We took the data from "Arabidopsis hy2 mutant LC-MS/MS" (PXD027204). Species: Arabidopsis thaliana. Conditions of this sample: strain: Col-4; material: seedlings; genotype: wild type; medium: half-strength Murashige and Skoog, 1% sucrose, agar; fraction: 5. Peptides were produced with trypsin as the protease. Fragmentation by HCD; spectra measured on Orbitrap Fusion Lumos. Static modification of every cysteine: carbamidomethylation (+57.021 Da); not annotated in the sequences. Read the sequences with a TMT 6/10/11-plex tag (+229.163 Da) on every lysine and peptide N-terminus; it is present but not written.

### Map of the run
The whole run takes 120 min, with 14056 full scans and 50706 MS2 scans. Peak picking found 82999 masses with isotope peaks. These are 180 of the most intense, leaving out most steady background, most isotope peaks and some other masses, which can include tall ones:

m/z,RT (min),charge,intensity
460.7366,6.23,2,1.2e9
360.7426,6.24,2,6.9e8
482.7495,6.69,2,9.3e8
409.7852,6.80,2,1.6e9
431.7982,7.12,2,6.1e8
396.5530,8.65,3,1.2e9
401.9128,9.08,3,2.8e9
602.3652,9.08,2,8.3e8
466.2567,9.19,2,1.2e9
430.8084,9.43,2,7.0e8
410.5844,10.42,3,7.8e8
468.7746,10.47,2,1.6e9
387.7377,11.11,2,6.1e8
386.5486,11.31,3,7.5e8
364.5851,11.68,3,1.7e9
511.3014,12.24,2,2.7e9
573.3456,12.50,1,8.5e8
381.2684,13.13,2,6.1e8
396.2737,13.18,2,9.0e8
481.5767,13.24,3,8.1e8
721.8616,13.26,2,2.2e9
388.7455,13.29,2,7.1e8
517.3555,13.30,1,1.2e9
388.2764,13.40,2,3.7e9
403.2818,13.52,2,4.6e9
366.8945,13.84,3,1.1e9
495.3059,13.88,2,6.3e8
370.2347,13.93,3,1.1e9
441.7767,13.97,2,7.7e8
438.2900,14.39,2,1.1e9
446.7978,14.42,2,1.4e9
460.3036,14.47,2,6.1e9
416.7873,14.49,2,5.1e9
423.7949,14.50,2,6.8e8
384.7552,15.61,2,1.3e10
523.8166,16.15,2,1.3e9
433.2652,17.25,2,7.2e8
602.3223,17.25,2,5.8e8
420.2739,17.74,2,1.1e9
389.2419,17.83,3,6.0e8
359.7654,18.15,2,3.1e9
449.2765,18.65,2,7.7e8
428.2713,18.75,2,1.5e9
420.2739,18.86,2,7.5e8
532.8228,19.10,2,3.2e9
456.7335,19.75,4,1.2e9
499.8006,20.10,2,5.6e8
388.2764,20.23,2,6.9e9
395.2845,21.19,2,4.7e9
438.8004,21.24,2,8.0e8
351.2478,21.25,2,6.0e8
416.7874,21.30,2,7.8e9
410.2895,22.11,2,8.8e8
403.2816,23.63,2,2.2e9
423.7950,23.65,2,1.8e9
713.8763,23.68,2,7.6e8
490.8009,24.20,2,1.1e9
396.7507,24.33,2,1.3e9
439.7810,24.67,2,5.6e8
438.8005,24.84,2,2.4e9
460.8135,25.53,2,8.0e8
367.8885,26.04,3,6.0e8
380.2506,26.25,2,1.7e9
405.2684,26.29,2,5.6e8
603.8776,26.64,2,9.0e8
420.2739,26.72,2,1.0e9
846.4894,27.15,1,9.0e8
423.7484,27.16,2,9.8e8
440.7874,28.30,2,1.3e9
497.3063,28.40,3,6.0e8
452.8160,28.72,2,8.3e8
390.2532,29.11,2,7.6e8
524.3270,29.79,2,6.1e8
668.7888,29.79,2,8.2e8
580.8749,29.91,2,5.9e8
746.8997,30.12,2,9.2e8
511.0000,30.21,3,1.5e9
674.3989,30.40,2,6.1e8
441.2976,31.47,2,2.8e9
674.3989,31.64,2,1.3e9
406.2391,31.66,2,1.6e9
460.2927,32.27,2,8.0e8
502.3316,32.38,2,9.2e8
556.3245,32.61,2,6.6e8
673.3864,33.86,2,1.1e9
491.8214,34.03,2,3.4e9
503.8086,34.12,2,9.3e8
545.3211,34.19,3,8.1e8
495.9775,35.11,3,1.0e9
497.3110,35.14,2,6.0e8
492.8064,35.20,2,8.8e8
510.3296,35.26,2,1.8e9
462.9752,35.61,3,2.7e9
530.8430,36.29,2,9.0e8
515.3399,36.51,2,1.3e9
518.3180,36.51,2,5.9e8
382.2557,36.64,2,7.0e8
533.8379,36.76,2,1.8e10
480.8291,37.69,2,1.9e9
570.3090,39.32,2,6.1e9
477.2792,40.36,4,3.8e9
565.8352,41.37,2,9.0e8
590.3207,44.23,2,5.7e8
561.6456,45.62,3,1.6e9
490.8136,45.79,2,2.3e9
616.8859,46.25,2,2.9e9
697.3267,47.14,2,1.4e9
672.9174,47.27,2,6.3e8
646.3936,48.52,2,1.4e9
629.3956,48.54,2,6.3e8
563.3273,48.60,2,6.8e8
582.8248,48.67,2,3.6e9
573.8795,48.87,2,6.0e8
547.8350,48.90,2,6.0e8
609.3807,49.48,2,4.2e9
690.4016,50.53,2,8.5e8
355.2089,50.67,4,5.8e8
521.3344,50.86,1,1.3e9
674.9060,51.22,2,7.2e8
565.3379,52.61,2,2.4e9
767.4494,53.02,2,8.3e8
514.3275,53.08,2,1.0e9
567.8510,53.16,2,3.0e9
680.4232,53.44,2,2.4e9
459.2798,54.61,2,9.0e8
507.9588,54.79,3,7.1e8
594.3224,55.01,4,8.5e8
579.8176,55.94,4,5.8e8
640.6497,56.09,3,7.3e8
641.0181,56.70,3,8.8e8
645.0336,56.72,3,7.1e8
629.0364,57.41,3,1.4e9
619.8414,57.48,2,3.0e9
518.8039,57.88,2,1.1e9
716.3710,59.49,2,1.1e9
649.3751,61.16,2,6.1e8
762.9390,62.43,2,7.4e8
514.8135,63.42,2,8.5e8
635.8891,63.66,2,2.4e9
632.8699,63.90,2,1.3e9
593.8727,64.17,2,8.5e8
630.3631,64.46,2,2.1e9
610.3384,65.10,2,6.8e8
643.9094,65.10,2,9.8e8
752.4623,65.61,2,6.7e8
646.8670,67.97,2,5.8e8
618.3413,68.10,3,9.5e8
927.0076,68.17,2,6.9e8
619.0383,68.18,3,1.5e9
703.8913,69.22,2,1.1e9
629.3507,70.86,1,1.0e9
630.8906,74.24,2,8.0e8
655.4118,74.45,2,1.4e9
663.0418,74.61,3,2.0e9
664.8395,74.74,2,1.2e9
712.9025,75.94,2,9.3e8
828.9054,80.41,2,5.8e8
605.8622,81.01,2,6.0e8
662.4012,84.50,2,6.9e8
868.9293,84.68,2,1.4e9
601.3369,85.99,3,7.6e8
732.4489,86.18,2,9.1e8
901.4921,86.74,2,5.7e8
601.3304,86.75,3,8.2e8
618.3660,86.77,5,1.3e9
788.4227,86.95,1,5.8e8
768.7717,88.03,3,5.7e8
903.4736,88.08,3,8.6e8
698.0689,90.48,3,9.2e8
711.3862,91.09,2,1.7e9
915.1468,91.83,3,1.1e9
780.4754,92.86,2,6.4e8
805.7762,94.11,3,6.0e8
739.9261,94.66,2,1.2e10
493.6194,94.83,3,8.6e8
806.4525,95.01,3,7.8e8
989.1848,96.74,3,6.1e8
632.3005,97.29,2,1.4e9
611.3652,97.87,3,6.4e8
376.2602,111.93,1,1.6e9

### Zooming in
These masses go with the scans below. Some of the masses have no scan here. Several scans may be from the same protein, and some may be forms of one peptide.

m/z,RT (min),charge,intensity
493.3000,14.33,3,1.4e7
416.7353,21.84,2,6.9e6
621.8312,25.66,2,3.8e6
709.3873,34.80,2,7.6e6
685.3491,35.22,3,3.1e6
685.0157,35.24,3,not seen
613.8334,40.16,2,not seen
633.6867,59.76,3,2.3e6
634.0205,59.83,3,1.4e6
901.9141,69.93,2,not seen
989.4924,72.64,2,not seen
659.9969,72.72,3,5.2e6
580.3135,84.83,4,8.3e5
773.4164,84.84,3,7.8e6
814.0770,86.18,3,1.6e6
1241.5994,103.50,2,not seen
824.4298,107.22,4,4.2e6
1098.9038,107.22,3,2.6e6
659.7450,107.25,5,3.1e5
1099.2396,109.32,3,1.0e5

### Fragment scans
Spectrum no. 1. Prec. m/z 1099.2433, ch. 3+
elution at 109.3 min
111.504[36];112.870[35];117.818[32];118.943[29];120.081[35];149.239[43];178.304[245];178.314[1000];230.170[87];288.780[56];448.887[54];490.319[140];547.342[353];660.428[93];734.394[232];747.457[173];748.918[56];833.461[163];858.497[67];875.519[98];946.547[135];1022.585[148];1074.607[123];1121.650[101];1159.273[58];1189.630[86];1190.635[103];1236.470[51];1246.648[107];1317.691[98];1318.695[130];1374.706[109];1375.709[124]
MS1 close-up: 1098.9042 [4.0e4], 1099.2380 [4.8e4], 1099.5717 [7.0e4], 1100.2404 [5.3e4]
Call: LFEDVLQN(deam)GAGPANGATASEVFQSLGGGK with an M+2 precursor (0.90)
Assignments: 120.081: F immonium; 230.170: whole tag; 490.319: b2+; 547.342: y4+; 660.428: y5+; 734.394: b4+; 747.457: y6+; 833.461: b5+; 858.497: y7-NH3+; 875.519: y7+; 946.547: b6+; 1022.585: y8+; 1074.607: b7+; 1121.650: y9+; 1189.630: b8+; 1190.635: b8+ iso1; 1246.648: b9+; 1317.691: b10+; 1318.695: b10+ iso1; 1374.706: b11+; 1375.709: b11+ iso1

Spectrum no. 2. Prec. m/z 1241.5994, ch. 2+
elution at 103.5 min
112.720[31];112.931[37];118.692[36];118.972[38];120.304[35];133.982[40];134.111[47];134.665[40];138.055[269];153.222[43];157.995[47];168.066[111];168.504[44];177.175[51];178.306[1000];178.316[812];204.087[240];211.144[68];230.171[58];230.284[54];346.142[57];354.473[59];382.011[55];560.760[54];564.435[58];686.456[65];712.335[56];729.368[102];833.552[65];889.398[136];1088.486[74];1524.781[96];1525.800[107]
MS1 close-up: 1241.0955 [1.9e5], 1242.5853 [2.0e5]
Call: none found

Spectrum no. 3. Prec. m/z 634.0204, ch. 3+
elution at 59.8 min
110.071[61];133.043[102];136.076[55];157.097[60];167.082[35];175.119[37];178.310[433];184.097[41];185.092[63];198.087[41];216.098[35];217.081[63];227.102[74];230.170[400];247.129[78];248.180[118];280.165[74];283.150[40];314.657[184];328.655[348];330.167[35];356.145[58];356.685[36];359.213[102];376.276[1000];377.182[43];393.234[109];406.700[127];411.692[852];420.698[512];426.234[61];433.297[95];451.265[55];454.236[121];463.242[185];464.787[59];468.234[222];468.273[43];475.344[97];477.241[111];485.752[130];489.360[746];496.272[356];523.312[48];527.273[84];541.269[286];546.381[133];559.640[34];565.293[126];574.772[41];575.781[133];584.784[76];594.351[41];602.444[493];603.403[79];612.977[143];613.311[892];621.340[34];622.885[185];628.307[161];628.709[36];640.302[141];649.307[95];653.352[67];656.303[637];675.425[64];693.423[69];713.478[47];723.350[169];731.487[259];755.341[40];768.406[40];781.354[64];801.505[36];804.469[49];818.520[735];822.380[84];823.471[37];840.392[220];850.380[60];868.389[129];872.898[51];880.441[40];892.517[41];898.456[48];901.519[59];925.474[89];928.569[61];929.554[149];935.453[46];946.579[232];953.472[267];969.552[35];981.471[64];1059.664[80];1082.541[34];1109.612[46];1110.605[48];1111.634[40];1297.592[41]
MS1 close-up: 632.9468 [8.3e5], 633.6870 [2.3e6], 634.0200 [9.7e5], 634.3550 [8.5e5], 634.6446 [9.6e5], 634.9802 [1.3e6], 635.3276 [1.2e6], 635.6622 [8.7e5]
Call: EHCPSLQSELLK with an M+1 precursor (0.99)
Assignments: 110.071: H immonium; 133.043: C(cam) immonium; 157.097: int PS-CO; 167.082: int PS-H2O; 185.092: int PS; 198.087: int QS-H2O; 216.098: int QS; 217.081: int SE; 230.170: whole tag; 328.655: b3++; 330.167: int SEL; 359.213: b1+; 376.276: y1+; 377.182: b4++; 411.692: b5-H2O++; 420.698: b5++; 426.234: int PSLQ; 464.787: y6-H2O++; 468.234: b6-H2O++; 468.273: a2+; 477.241: b6++; 489.360: y2+; 496.272: b2+; 541.269: b7++; 575.781: b8-H2O++; 584.784: b8++; 602.444: y3+; 628.307: a3+; 640.302: b9-H2O++; 649.307: b9++; 656.303: b3+; 713.478: y4-H2O+; 731.487: y4+; 818.520: y5+; 822.380: b5-H2O+; 840.392: b5+; 925.474: a6+; 928.569: y6-H2O+; 929.554: y6-NH3+; 935.453: b6-H2O+; 946.579: y6+; 953.472: b6+; 1059.664: y7+

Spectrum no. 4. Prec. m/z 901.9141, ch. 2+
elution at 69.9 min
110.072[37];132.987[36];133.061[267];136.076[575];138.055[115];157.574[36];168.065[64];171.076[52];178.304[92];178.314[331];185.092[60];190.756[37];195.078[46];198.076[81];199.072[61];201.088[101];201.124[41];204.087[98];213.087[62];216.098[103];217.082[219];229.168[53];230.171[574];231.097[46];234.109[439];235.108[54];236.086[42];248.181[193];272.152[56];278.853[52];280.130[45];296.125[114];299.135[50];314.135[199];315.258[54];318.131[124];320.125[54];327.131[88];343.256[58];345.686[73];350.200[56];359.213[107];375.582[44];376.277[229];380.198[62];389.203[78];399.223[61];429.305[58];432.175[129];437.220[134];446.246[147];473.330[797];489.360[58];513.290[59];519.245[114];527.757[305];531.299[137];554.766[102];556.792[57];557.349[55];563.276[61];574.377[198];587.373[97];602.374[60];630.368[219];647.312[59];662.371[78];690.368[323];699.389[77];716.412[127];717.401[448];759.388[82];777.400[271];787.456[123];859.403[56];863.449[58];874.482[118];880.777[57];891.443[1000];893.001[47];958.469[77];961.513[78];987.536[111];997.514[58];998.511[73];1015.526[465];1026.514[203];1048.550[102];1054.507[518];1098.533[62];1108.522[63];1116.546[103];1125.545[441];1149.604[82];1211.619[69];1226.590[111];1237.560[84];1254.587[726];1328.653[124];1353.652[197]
Call: ESPFSNYAEVSETN (0.90)
Assignments: 133.061: y1+; 136.076: Y immonium; 216.098: y2-H2O+; 217.082: y2-NH3+; 230.171: whole tag; 234.109: y2+; 318.131: int SET; 359.213: b1+; 432.175: y4-H2O+; 446.246: b2+; 662.371: a4+; 690.368: b4+; 759.388: b5-H2O+; 777.400: b5+; 863.449: a6+; 891.443: b6+; 1026.514: a7+; 1054.507: b7+; 1108.522: b8-NH3+; 1125.545: b8+; 1226.590: a9+; 1237.560: b9-NH3+; 1254.587: b9+; 1353.652: b10+

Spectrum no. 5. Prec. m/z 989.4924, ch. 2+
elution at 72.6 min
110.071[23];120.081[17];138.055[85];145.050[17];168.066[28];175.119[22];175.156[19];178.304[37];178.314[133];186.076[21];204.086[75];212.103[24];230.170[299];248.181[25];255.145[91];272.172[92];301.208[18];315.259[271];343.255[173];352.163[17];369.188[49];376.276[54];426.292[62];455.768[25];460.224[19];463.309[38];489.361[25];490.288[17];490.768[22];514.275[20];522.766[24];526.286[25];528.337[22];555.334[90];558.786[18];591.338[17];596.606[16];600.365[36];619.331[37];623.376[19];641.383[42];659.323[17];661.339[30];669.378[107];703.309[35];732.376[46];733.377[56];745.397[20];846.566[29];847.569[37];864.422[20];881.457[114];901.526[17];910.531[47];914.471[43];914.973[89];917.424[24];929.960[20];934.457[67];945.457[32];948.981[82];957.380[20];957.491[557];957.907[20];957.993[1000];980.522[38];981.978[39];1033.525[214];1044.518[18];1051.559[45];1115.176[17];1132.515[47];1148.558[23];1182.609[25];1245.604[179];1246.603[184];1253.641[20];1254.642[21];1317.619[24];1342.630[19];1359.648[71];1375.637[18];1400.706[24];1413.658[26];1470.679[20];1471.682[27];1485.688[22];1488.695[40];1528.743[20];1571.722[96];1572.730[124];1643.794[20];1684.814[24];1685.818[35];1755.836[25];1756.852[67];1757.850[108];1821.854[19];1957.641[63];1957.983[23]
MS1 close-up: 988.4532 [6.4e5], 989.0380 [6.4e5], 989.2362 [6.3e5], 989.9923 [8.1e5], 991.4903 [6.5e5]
Call: IM(ox)ENPDVAMAFQNPR (0.99)
Assignments: 120.081: F immonium; 175.119: y1+; 230.170: whole tag; 255.145: y2-NH3+; 272.172: y2+; 315.259: a1+; 343.255: b1+; 369.188: y3-NH3+; 426.292: b2-CH4SO+; 490.288: b2+; 514.275: y4+; 555.334: b3-CH4SO+; 591.338: a3+; 619.331: b3+; 661.339: y5+; 669.378: b4-CH4SO+; 732.376: y6+; 733.377: b4+; 881.457: b6-CH4SO+; 917.424: y8-NH3+; 934.457: y8+; 945.457: b6+; 957.491: parent-CH4SO++; 957.993: parent-CH4SO++ iso1; 980.522: b7-CH4SO+; 1033.525: y9+; 1044.518: b7+; 1051.559: b8-CH4SO+; 1148.558: y10+; 1182.609: b9-CH4SO+; 1245.604: y11+; 1246.603: b9+; 1253.641: b10-CH4SO+; 1254.642: b10-CH4SO+ iso1; 1317.619: b10+; 1342.630: y12-NH3+; 1359.648: y12+; 1400.706: b11-CH4SO+; 1470.679: y13-H2O+; 1471.682: y13-NH3+; 1488.695: y13+; 1571.722: y14-CH4SO+; 1572.730: y14-CH4SO+ iso1

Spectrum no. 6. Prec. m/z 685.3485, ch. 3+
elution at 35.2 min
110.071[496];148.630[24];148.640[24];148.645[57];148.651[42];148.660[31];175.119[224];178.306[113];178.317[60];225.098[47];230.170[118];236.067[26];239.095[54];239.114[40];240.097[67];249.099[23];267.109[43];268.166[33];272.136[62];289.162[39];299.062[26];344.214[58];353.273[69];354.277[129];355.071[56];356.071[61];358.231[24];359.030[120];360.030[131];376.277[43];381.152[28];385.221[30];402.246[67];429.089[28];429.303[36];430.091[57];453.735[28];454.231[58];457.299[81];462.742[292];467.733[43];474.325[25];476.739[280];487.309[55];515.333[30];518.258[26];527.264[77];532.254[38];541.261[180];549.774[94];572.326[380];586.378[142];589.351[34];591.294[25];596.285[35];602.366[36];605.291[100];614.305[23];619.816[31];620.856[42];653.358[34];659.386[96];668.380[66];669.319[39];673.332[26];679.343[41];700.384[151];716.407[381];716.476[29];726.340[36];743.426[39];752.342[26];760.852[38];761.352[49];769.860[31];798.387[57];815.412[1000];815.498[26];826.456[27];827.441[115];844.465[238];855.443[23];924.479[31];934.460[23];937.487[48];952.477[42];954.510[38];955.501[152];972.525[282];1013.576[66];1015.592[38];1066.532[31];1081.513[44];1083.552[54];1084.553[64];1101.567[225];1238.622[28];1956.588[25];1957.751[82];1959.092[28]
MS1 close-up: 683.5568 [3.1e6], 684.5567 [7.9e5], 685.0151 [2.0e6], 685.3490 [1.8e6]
Call: NLDQDHEQQGGSILNR with an M+1 precursor (0.99)
Assignments: 110.071: H immonium; 175.119: y1+; 230.170: whole tag; 239.114: int HE-CO; 249.099: int HE-H2O; 267.109: int HE; 272.136: y2-NH3+; 289.162: y2+; 344.214: b1+; 381.152: int QDH; 385.221: y3-NH3+; 402.246: y3+; 429.303: a2+; 457.299: b2+; 467.733: b6-H2O++; 476.739: b6++; 515.333: y4+; 532.254: b7-H2O++; 541.261: b7++; 572.326: b3+; 596.285: b8-H2O++; 602.366: y5+; 605.291: b8++; 619.816: y11++; 659.386: y6+; 669.319: b9++; 679.343: parent-NH3+++; 700.384: b4+; 716.407: y7+; 726.340: b11++; 760.852: b12-H2O++; 761.352: b12-H2O++ iso1; 769.860: b12++; 798.387: b5-NH3+; 815.412: b5+; 826.456: y8-H2O+; 827.441: y8-NH3+; 844.465: y8+; 924.479: a6+; 934.460: b6-H2O+; 952.477: b6+; 954.510: y9-H2O+; 955.501: y9-NH3+; 972.525: y9+; 1081.513: b7+; 1083.552: y10-H2O+; 1084.553: y10-H2O+ iso1; 1101.567: y10+; 1238.622: y11+

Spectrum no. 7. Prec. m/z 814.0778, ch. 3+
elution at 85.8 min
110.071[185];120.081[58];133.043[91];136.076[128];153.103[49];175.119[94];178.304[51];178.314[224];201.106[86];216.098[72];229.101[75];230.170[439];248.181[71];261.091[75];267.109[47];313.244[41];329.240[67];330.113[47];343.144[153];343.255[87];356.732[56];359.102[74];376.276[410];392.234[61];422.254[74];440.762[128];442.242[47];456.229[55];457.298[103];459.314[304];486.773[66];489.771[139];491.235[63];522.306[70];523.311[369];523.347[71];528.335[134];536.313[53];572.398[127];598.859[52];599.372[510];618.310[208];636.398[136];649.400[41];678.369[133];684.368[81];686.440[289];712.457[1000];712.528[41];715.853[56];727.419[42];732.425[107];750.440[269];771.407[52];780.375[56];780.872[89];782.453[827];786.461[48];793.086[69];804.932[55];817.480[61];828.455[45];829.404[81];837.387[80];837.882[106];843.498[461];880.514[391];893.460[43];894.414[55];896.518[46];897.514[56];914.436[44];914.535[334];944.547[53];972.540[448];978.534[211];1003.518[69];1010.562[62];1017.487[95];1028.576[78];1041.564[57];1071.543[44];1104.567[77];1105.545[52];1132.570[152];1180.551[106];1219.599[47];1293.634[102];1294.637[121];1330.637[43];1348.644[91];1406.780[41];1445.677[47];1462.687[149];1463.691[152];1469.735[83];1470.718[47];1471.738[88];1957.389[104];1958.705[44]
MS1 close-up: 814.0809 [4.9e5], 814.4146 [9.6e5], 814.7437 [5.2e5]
Call: VQAALMECSENPMNIM(ox)K (0.99)
Assignments: 133.043: C(cam) immonium; 230.170: whole tag; 329.240: b1+; 343.144: int NPM; 376.276: y1+; 456.229: int PMNI; 457.298: b2+; 459.314: y2-CH4SO+; 489.771: y6++; 523.311: y2+; 528.335: b3+; 572.398: y3-CH4SO+; 599.372: b4+; 636.398: y3+; 686.440: y4-CH4SO+; 712.457: b5+; 732.425: y4-H2O+; 750.440: y4+; 817.480: y5-CH4SO+; 843.498: b6+; 914.535: y6-CH4SO+; 944.547: a7+; 972.540: b7+; 978.534: y6+; 1028.576: y7-CH4SO+; 1132.570: b8+; 1219.599: b9+; 1330.637: b10-H2O+; 1348.644: b10+; 1462.687: b11+; 1463.691: b11+ iso1

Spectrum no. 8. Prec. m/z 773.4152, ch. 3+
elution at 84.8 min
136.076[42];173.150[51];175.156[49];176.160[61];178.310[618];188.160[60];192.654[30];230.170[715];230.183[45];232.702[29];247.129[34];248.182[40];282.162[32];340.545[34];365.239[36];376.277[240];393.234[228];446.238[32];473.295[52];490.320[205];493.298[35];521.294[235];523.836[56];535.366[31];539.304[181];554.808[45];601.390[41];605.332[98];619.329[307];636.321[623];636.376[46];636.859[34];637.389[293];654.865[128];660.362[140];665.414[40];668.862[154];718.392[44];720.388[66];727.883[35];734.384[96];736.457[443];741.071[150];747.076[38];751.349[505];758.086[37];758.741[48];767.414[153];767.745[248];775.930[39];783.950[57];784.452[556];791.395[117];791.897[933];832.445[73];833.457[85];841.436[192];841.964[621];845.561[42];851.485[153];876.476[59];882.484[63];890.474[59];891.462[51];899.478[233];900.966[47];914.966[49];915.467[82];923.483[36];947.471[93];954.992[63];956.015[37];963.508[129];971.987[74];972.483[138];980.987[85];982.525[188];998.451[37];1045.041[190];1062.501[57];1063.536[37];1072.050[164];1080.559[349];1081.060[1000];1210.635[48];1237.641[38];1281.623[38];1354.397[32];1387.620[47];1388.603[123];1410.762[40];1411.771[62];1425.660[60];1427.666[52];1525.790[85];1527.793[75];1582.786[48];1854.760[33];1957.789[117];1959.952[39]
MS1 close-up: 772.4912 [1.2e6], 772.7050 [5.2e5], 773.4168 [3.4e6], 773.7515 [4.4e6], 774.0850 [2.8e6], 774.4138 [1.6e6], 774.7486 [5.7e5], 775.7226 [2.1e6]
Call: YQN(deam)DKEVMDVFNK (0.99)
Assignments: 136.076: Y immonium; 230.170: whole tag; 365.239: a1+; 376.277: y1+; 393.234: b1+; 473.295: y2-NH3+; 490.320: y2+; 493.298: a2+; 521.294: b2+; 554.808: b5++; 619.329: b6++; 636.321: b3+; 637.389: y3+; 668.862: b7++; 734.384: b8++; 736.457: y4+; 751.349: b4+; 767.414: parent-H2O+++; 767.745: parent-NH3+++; 784.452: y9++; 791.897: b9++; 841.436: b10++; 841.964: y10++; 851.485: y5+; 890.474: y11-H2O++; 899.478: y11++; 914.966: b11++; 915.467: b11++ iso1; 954.992: y12-NH3++; 963.508: y12++; 971.987: b12++; 972.483: b12++ iso1; 982.525: y6+; 1210.635: y8+; 1237.641: b6+; 1582.786: b9+

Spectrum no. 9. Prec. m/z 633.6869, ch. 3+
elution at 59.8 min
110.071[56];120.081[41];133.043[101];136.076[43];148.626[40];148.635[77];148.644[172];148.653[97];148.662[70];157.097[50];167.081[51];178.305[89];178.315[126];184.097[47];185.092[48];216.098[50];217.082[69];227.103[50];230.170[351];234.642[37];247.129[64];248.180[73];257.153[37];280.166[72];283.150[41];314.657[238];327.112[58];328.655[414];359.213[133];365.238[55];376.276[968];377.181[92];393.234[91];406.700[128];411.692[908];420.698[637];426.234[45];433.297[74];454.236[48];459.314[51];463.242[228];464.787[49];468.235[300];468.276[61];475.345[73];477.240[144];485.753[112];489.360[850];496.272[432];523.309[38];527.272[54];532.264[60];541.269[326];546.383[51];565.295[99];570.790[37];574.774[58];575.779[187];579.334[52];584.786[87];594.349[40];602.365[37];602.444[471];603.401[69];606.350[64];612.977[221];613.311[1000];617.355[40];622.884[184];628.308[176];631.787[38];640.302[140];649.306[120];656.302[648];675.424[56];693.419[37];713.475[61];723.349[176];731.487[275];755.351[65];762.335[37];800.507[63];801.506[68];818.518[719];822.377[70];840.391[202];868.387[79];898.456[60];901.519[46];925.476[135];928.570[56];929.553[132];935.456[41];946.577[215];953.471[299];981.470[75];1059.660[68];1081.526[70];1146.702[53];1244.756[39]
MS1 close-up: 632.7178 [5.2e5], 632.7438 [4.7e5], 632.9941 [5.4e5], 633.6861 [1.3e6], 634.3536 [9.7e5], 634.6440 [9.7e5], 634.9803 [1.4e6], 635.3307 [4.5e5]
Call: EHCPSLQSELLK (0.99)
Assignments: 110.071: H immonium; 133.043: C(cam) immonium; 157.097: int PS-CO; 167.081: int PS-H2O; 185.092: int PS; 216.098: int QS; 217.082: int SE; 230.170: whole tag; 328.655: b3++; 359.213: b1+; 376.276: y1+; 377.181: b4++; 411.692: b5-H2O++; 420.698: b5++; 426.234: int PSLQ; 464.787: y6-H2O++; 468.235: b6-H2O++; 468.276: a2+; 477.240: b6++; 489.360: y2+; 496.272: b2+; 532.264: b7-H2O++; 541.269: b7++; 575.779: b8-H2O++; 584.786: b8++; 602.444: y3+; 628.308: a3+; 640.302: b9-H2O++; 649.306: b9++; 656.302: b3+; 713.475: y4-H2O+; 731.487: y4+; 800.507: y5-H2O+; 818.518: y5+; 822.377: b5-H2O+; 840.391: b5+; 925.476: a6+; 928.570: y6-H2O+; 929.553: y6-NH3+; 935.456: b6-H2O+; 946.577: y6+; 953.471: b6+; 1059.660: y7+; 1081.526: b7+; 1146.702: y8+

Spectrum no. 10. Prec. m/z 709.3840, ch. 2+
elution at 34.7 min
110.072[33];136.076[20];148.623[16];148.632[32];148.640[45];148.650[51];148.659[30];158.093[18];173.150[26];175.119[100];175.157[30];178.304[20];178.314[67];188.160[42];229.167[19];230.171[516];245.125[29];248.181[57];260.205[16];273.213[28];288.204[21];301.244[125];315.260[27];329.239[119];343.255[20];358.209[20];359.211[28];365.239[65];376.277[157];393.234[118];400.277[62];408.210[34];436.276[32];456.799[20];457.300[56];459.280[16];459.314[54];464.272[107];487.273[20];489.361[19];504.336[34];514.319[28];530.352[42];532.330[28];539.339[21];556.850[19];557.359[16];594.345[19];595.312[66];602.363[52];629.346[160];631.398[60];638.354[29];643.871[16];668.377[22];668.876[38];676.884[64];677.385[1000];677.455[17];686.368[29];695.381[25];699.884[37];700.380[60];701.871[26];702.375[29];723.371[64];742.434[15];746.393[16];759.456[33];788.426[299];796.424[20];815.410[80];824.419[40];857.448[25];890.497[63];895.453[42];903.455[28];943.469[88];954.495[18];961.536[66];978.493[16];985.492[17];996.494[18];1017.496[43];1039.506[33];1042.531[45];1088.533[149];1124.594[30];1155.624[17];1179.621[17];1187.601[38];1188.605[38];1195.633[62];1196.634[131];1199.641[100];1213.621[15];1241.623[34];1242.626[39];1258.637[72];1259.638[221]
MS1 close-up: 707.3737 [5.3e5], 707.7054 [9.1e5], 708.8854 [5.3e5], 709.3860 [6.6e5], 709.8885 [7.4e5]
Call: YAMQTAM(ox)K (0.99)
Assignments: 136.076: Y immonium; 230.171: whole tag; 365.239: a1+; 376.277: y1+; 393.234: b1+; 436.276: a2+; 459.314: y2-CH4SO+; 464.272: b2+; 530.352: y3-CH4SO+; 594.345: y3+; 595.312: b3+; 631.398: y4-CH4SO+; 677.385: y4-H2O+; 700.380: parent-H2O++; 723.371: b4+; 759.456: y5-CH4SO+; 796.424: a5+; 824.419: b5+; 890.497: y6-CH4SO+; 895.453: b6+; 954.495: y6+; 961.536: y7-CH4SO+; 978.493: b7-CH4SO+

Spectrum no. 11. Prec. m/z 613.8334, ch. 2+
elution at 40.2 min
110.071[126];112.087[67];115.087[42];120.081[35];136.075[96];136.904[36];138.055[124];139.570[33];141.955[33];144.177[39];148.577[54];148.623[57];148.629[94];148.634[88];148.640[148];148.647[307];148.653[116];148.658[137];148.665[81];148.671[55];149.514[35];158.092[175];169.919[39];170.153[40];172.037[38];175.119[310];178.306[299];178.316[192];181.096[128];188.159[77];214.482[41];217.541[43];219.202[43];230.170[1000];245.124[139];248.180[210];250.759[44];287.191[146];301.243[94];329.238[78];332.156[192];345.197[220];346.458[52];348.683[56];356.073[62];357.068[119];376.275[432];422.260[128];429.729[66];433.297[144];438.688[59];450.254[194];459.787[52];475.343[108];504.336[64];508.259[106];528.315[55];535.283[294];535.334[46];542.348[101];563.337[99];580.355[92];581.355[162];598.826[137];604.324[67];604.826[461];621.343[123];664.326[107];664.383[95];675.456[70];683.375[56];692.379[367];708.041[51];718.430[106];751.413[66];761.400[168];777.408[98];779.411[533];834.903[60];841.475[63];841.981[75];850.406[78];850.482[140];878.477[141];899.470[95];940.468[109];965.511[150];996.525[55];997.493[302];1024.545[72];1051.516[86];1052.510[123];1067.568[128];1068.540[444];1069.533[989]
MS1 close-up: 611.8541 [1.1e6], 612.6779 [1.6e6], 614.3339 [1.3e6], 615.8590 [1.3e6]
Call: GYLESVSSR (0.99)
Assignments: 112.087: R-NH3 immonium; 136.075: Y immonium; 158.092: y1-NH3+; 175.119: y1+; 230.170: whole tag; 245.124: y2-NH3+; 287.191: b1+; 332.156: y3-NH3+; 422.260: a2+; 450.254: b2+; 535.283: y5+; 563.337: b3+; 604.826: parent-H2O++; 664.326: y6+; 664.383: a4+; 692.379: b4+; 751.413: a5+; 761.400: b5-H2O+; 777.408: y7+; 779.411: b5+; 850.482: a6+; 878.477: b6+; 940.468: y8+; 965.511: b7+

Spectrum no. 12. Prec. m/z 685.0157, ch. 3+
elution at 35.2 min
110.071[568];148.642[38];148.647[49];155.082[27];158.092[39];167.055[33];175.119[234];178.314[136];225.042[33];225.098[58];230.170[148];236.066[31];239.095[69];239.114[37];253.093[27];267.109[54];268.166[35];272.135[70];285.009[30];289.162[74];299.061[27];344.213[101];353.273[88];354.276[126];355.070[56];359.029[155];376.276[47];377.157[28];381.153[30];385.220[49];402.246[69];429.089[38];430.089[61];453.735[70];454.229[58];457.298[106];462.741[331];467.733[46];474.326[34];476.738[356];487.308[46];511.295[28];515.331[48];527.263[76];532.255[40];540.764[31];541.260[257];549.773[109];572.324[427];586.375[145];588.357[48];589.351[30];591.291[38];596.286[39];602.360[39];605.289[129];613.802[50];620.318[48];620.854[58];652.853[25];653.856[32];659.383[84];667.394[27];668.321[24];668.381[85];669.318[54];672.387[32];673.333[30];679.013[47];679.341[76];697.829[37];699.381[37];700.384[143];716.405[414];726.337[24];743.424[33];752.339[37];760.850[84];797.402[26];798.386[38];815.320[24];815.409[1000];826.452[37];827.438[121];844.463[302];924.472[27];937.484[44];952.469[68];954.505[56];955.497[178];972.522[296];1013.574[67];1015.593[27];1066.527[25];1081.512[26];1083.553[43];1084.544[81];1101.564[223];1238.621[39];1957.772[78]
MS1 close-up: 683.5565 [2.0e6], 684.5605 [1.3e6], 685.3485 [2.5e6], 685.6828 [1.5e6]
Call: NLDQDHEQQGGSILNR (0.99)
Assignments: 110.071: H immonium; 158.092: y1-NH3+; 175.119: y1+; 225.098: int DH-CO; 230.170: whole tag; 239.114: int HE-CO; 253.093: int DH; 267.109: int HE; 272.135: y2-NH3+; 289.162: y2+; 344.213: b1+; 381.153: int QDH; 385.220: y3-NH3+; 402.246: y3+; 457.298: b2+; 467.733: b6-H2O++; 476.738: b6++; 515.331: y4+; 532.255: b7-H2O++; 541.260: b7++; 572.324: b3+; 596.286: b8-H2O++; 602.360: y5+; 605.289: b8++; 659.383: y6+; 668.321: y12-H2O++; 669.318: b9++; 672.387: a4+; 679.013: parent-H2O+++; 679.341: parent-NH3+++; 697.829: b10++; 699.381: y7-NH3+; 700.384: b4+; 716.405: y7+; 726.337: b11++; 760.850: b12-H2O++; 797.402: b5-H2O+; 798.386: b5-NH3+; 815.409: b5+; 826.452: y8-H2O+; 827.438: y8-NH3+; 844.463: y8+; 924.472: a6+; 952.469: b6+; 954.505: y9-H2O+; 955.497: y9-NH3+; 972.522: y9+; 1081.512: b7+; 1083.553: y10-H2O+; 1084.544: y10-NH3+; 1101.564: y10+; 1238.621: y11+

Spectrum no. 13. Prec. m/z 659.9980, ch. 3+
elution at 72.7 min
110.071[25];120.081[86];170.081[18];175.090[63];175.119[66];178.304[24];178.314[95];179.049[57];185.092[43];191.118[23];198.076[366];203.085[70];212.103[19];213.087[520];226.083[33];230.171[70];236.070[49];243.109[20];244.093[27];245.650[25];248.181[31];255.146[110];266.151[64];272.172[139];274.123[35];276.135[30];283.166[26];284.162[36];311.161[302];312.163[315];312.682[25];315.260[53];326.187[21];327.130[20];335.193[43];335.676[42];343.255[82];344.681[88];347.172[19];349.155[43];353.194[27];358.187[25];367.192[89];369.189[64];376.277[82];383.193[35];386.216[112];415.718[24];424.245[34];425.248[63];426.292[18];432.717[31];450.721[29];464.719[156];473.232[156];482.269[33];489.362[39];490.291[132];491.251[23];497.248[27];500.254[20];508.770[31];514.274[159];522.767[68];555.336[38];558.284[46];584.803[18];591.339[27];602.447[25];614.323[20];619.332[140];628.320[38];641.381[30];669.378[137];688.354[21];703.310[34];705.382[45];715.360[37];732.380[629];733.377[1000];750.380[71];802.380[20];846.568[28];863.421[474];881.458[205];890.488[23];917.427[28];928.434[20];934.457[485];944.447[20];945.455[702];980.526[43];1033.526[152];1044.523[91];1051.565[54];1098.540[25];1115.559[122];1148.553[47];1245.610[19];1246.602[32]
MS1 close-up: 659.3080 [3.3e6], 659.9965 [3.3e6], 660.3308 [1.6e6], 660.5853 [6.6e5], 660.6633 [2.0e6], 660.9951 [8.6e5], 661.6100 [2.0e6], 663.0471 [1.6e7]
Same neutral mass as scan 5, in a different charge state and at about the same time. Shared peaks include that scan's y1+, y2+, y4+, y6+, y8+, y9+, y10+ and y11+.
Call: IM(ox)ENPDVAMAFQNPR (0.99)
Assignments: 120.081: F immonium; 175.090: int AM-CO; 175.119: y1+; 185.092: int PD-CO; 203.085: int AM; 212.103: int NP; 213.087: int PD; 226.083: int EN-H2O; 230.171: whole tag; 243.109: int QN; 244.093: int EN; 255.146: y2-NH3+; 272.172: y2+; 274.123: int AMA; 276.135: int FQ; 315.260: a1+; 327.130: int NPD; 343.255: b1+; 347.172: int AFQ; 369.189: y3-NH3+; 383.193: int PDVA; 386.216: y3+; 426.292: b2-CH4SO+; 490.291: b2+; 497.248: y4-NH3+; 514.274: y4+; 555.336: b3-CH4SO+; 591.339: a3+; 619.332: b3+; 669.378: b4-CH4SO+; 705.382: a4+; 715.360: b4-H2O+; 732.380: y6+; 733.377: b4+; 863.421: y7+; 881.458: b6-CH4SO+; 917.427: y8-NH3+; 928.434: b6-NH3+; 934.457: y8+; 945.455: b6+; 980.526: b7-CH4SO+; 1033.526: y9+; 1044.523: b7+; 1051.565: b8-CH4SO+; 1098.540: b8-NH3+; 1115.559: b8+; 1148.553: y10+; 1245.610: y11+; 1246.602: b9+

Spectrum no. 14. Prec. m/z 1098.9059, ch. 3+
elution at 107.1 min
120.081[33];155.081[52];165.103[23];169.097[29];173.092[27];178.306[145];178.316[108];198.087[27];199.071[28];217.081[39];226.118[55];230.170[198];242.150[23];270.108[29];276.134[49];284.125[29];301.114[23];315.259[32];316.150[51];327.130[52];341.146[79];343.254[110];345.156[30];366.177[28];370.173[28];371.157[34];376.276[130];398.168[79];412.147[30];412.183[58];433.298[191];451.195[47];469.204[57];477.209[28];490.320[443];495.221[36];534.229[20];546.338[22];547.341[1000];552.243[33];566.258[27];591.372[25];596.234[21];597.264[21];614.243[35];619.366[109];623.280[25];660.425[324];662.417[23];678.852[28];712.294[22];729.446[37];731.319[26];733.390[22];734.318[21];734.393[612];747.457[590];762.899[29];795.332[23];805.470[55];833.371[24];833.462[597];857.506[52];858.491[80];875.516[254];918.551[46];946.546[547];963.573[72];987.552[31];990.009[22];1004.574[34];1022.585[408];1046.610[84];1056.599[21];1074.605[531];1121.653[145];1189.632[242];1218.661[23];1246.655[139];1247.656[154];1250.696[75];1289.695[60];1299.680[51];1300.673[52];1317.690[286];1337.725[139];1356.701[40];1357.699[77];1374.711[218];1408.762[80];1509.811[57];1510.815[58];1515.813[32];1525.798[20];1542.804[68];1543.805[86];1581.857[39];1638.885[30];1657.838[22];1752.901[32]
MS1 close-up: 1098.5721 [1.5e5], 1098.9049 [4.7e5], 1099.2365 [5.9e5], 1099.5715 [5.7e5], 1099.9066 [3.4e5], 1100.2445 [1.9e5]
Call: LFEDVLQN(deam)GAGPANGATASEVFQSLGGGK with an M+1 precursor (0.90)
Assignments: 120.081: F immonium; 155.081: int GP; 169.097: int PA; 173.092: int AT; 199.071: int SE-H2O; 217.081: int SE; 226.118: int AGP; 230.170: whole tag; 242.150: int LQ; 276.134: int FQ; 301.114: int QN(deam)G; 315.259: a1+; 316.150: int SEV; 343.254: b1+; 376.276: y1+; 433.298: y2+; 490.320: b2+; 547.341: y4+; 591.372: a3+; 619.366: b3+; 660.425: y5+; 729.446: y6-H2O+; 734.393: b4+; 747.457: y6+; 805.470: a5+; 833.462: b5+; 857.506: y7-H2O+; 858.491: y7-NH3+; 875.516: y7+; 918.551: a6+; 946.546: b6+; 1004.574: y8-H2O+; 1022.585: y8+; 1046.610: a7+; 1056.599: b7-H2O+; 1074.605: b7+; 1121.653: y9+; 1189.632: b8+; 1218.661: a9+; 1246.655: b9+; 1247.656: b9+ iso1; 1250.696: y10+; 1289.695: a10+; 1299.680: b10-H2O+; 1300.673: b10-NH3+; 1317.690: b10+; 1337.725: y11+; 1356.701: b11-H2O+; 1357.699: b11-H2O+ iso1; 1374.711: b11+; 1408.762: y12+; 1509.811: y13+; 1510.815: y13+ iso1; 1542.804: b13+; 1543.805: b13+ iso1

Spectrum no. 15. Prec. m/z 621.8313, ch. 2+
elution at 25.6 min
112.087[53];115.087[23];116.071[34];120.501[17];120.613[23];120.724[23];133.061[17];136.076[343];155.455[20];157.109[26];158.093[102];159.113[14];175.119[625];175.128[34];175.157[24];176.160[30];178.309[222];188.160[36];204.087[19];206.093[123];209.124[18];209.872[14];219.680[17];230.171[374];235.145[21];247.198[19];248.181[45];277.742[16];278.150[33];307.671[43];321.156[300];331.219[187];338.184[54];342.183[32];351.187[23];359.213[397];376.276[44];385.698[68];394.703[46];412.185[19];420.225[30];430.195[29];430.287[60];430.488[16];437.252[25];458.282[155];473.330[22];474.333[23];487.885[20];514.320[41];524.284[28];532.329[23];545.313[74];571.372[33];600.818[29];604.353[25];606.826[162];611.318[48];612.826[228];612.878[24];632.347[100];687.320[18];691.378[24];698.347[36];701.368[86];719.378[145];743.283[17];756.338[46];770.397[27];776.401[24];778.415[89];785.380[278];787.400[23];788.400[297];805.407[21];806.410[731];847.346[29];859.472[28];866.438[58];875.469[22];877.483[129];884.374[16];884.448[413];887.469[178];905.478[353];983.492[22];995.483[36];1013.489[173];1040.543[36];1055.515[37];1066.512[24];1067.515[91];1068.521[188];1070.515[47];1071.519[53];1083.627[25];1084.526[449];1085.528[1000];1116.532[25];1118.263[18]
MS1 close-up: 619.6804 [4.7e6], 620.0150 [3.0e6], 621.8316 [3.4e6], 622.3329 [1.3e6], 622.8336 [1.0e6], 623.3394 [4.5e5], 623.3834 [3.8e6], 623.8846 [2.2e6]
Call: EVSSSSVYR (0.99)
Assignments: 112.087: R-NH3 immonium; 136.076: Y immonium; 157.109: y1-H2O+; 158.093: y1-NH3+; 175.119: y1+; 230.171: whole tag; 321.156: y2-NH3+; 331.219: a1+; 338.184: y2+; 359.213: b1+; 420.225: y3-NH3+; 430.287: a2+; 437.252: y3+; 458.282: b2+; 524.284: y4+; 545.313: b3+; 604.353: a4+; 611.318: y5+; 612.826: parent-H2O++; 632.347: b4+; 698.347: y6+; 701.368: b5-H2O+; 719.378: b5+; 778.415: a6+; 785.380: y7+; 788.400: b6-H2O+; 806.410: b6+; 866.438: y8-H2O+; 877.483: a7+; 884.448: y8+; 887.469: b7-H2O+; 905.478: b7+

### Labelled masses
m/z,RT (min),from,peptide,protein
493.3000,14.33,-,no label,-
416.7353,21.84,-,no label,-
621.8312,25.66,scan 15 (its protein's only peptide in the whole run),EVSSSSVYR,Putative carboxyphosphonoenolpyruvate mutase (Q9ZW77) (rests on one peptide)
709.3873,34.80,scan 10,YAMQTAM(ox)K,TIC40
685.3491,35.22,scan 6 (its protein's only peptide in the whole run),NLDQDHEQQGGSILNR with an M+1 precursor,AHL26 (rests on one peptide)
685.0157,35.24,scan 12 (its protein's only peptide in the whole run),NLDQDHEQQGGSILNR,AHL26 (rests on one peptide)
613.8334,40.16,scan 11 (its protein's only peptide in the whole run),GYLESVSSR,OCT5 (rests on one peptide)
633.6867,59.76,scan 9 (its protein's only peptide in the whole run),EHCPSLQSELLK,BPM4 (rests on one peptide)
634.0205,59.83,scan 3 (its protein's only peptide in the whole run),EHCPSLQSELLK with an M+1 precursor,BPM4 (rests on one peptide)
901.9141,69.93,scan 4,ESPFSNYAEVSETN,TIC40
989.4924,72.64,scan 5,IM(ox)ENPDVAMAFQNPR,TIC40
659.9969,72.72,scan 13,IM(ox)ENPDVAMAFQNPR,TIC40
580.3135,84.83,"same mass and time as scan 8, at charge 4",YQN(deam)DKEVMDVFNK,TIC40
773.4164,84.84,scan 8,YQN(deam)DKEVMDVFNK,TIC40
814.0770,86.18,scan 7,VQAALMECSENPMNIM(ox)K,TIC40
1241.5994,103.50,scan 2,no label,-
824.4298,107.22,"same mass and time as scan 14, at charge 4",LFEDVLQN(deam)GAGPANGATASEVFQSLGGGK with an M+1 precursor,TIC40
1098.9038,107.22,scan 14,LFEDVLQN(deam)GAGPANGATASEVFQSLGGGK with an M+1 precursor,TIC40
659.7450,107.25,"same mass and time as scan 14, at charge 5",LFEDVLQN(deam)GAGPANGATASEVFQSLGGGK with an M+1 precursor,TIC40
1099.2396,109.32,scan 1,LFEDVLQN(deam)GAGPANGATASEVFQSLGGGK with an M+2 precursor,TIC40

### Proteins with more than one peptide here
- Scans 1, 4, 5, 7, 8, 10, 13 and 14: 6 peptides of Protein TIC 40, chloroplastic (TIC40, Q9FMD5). These scans cover residues 132-139, 246-259, 266-294 and 393-437 of its 447 residues.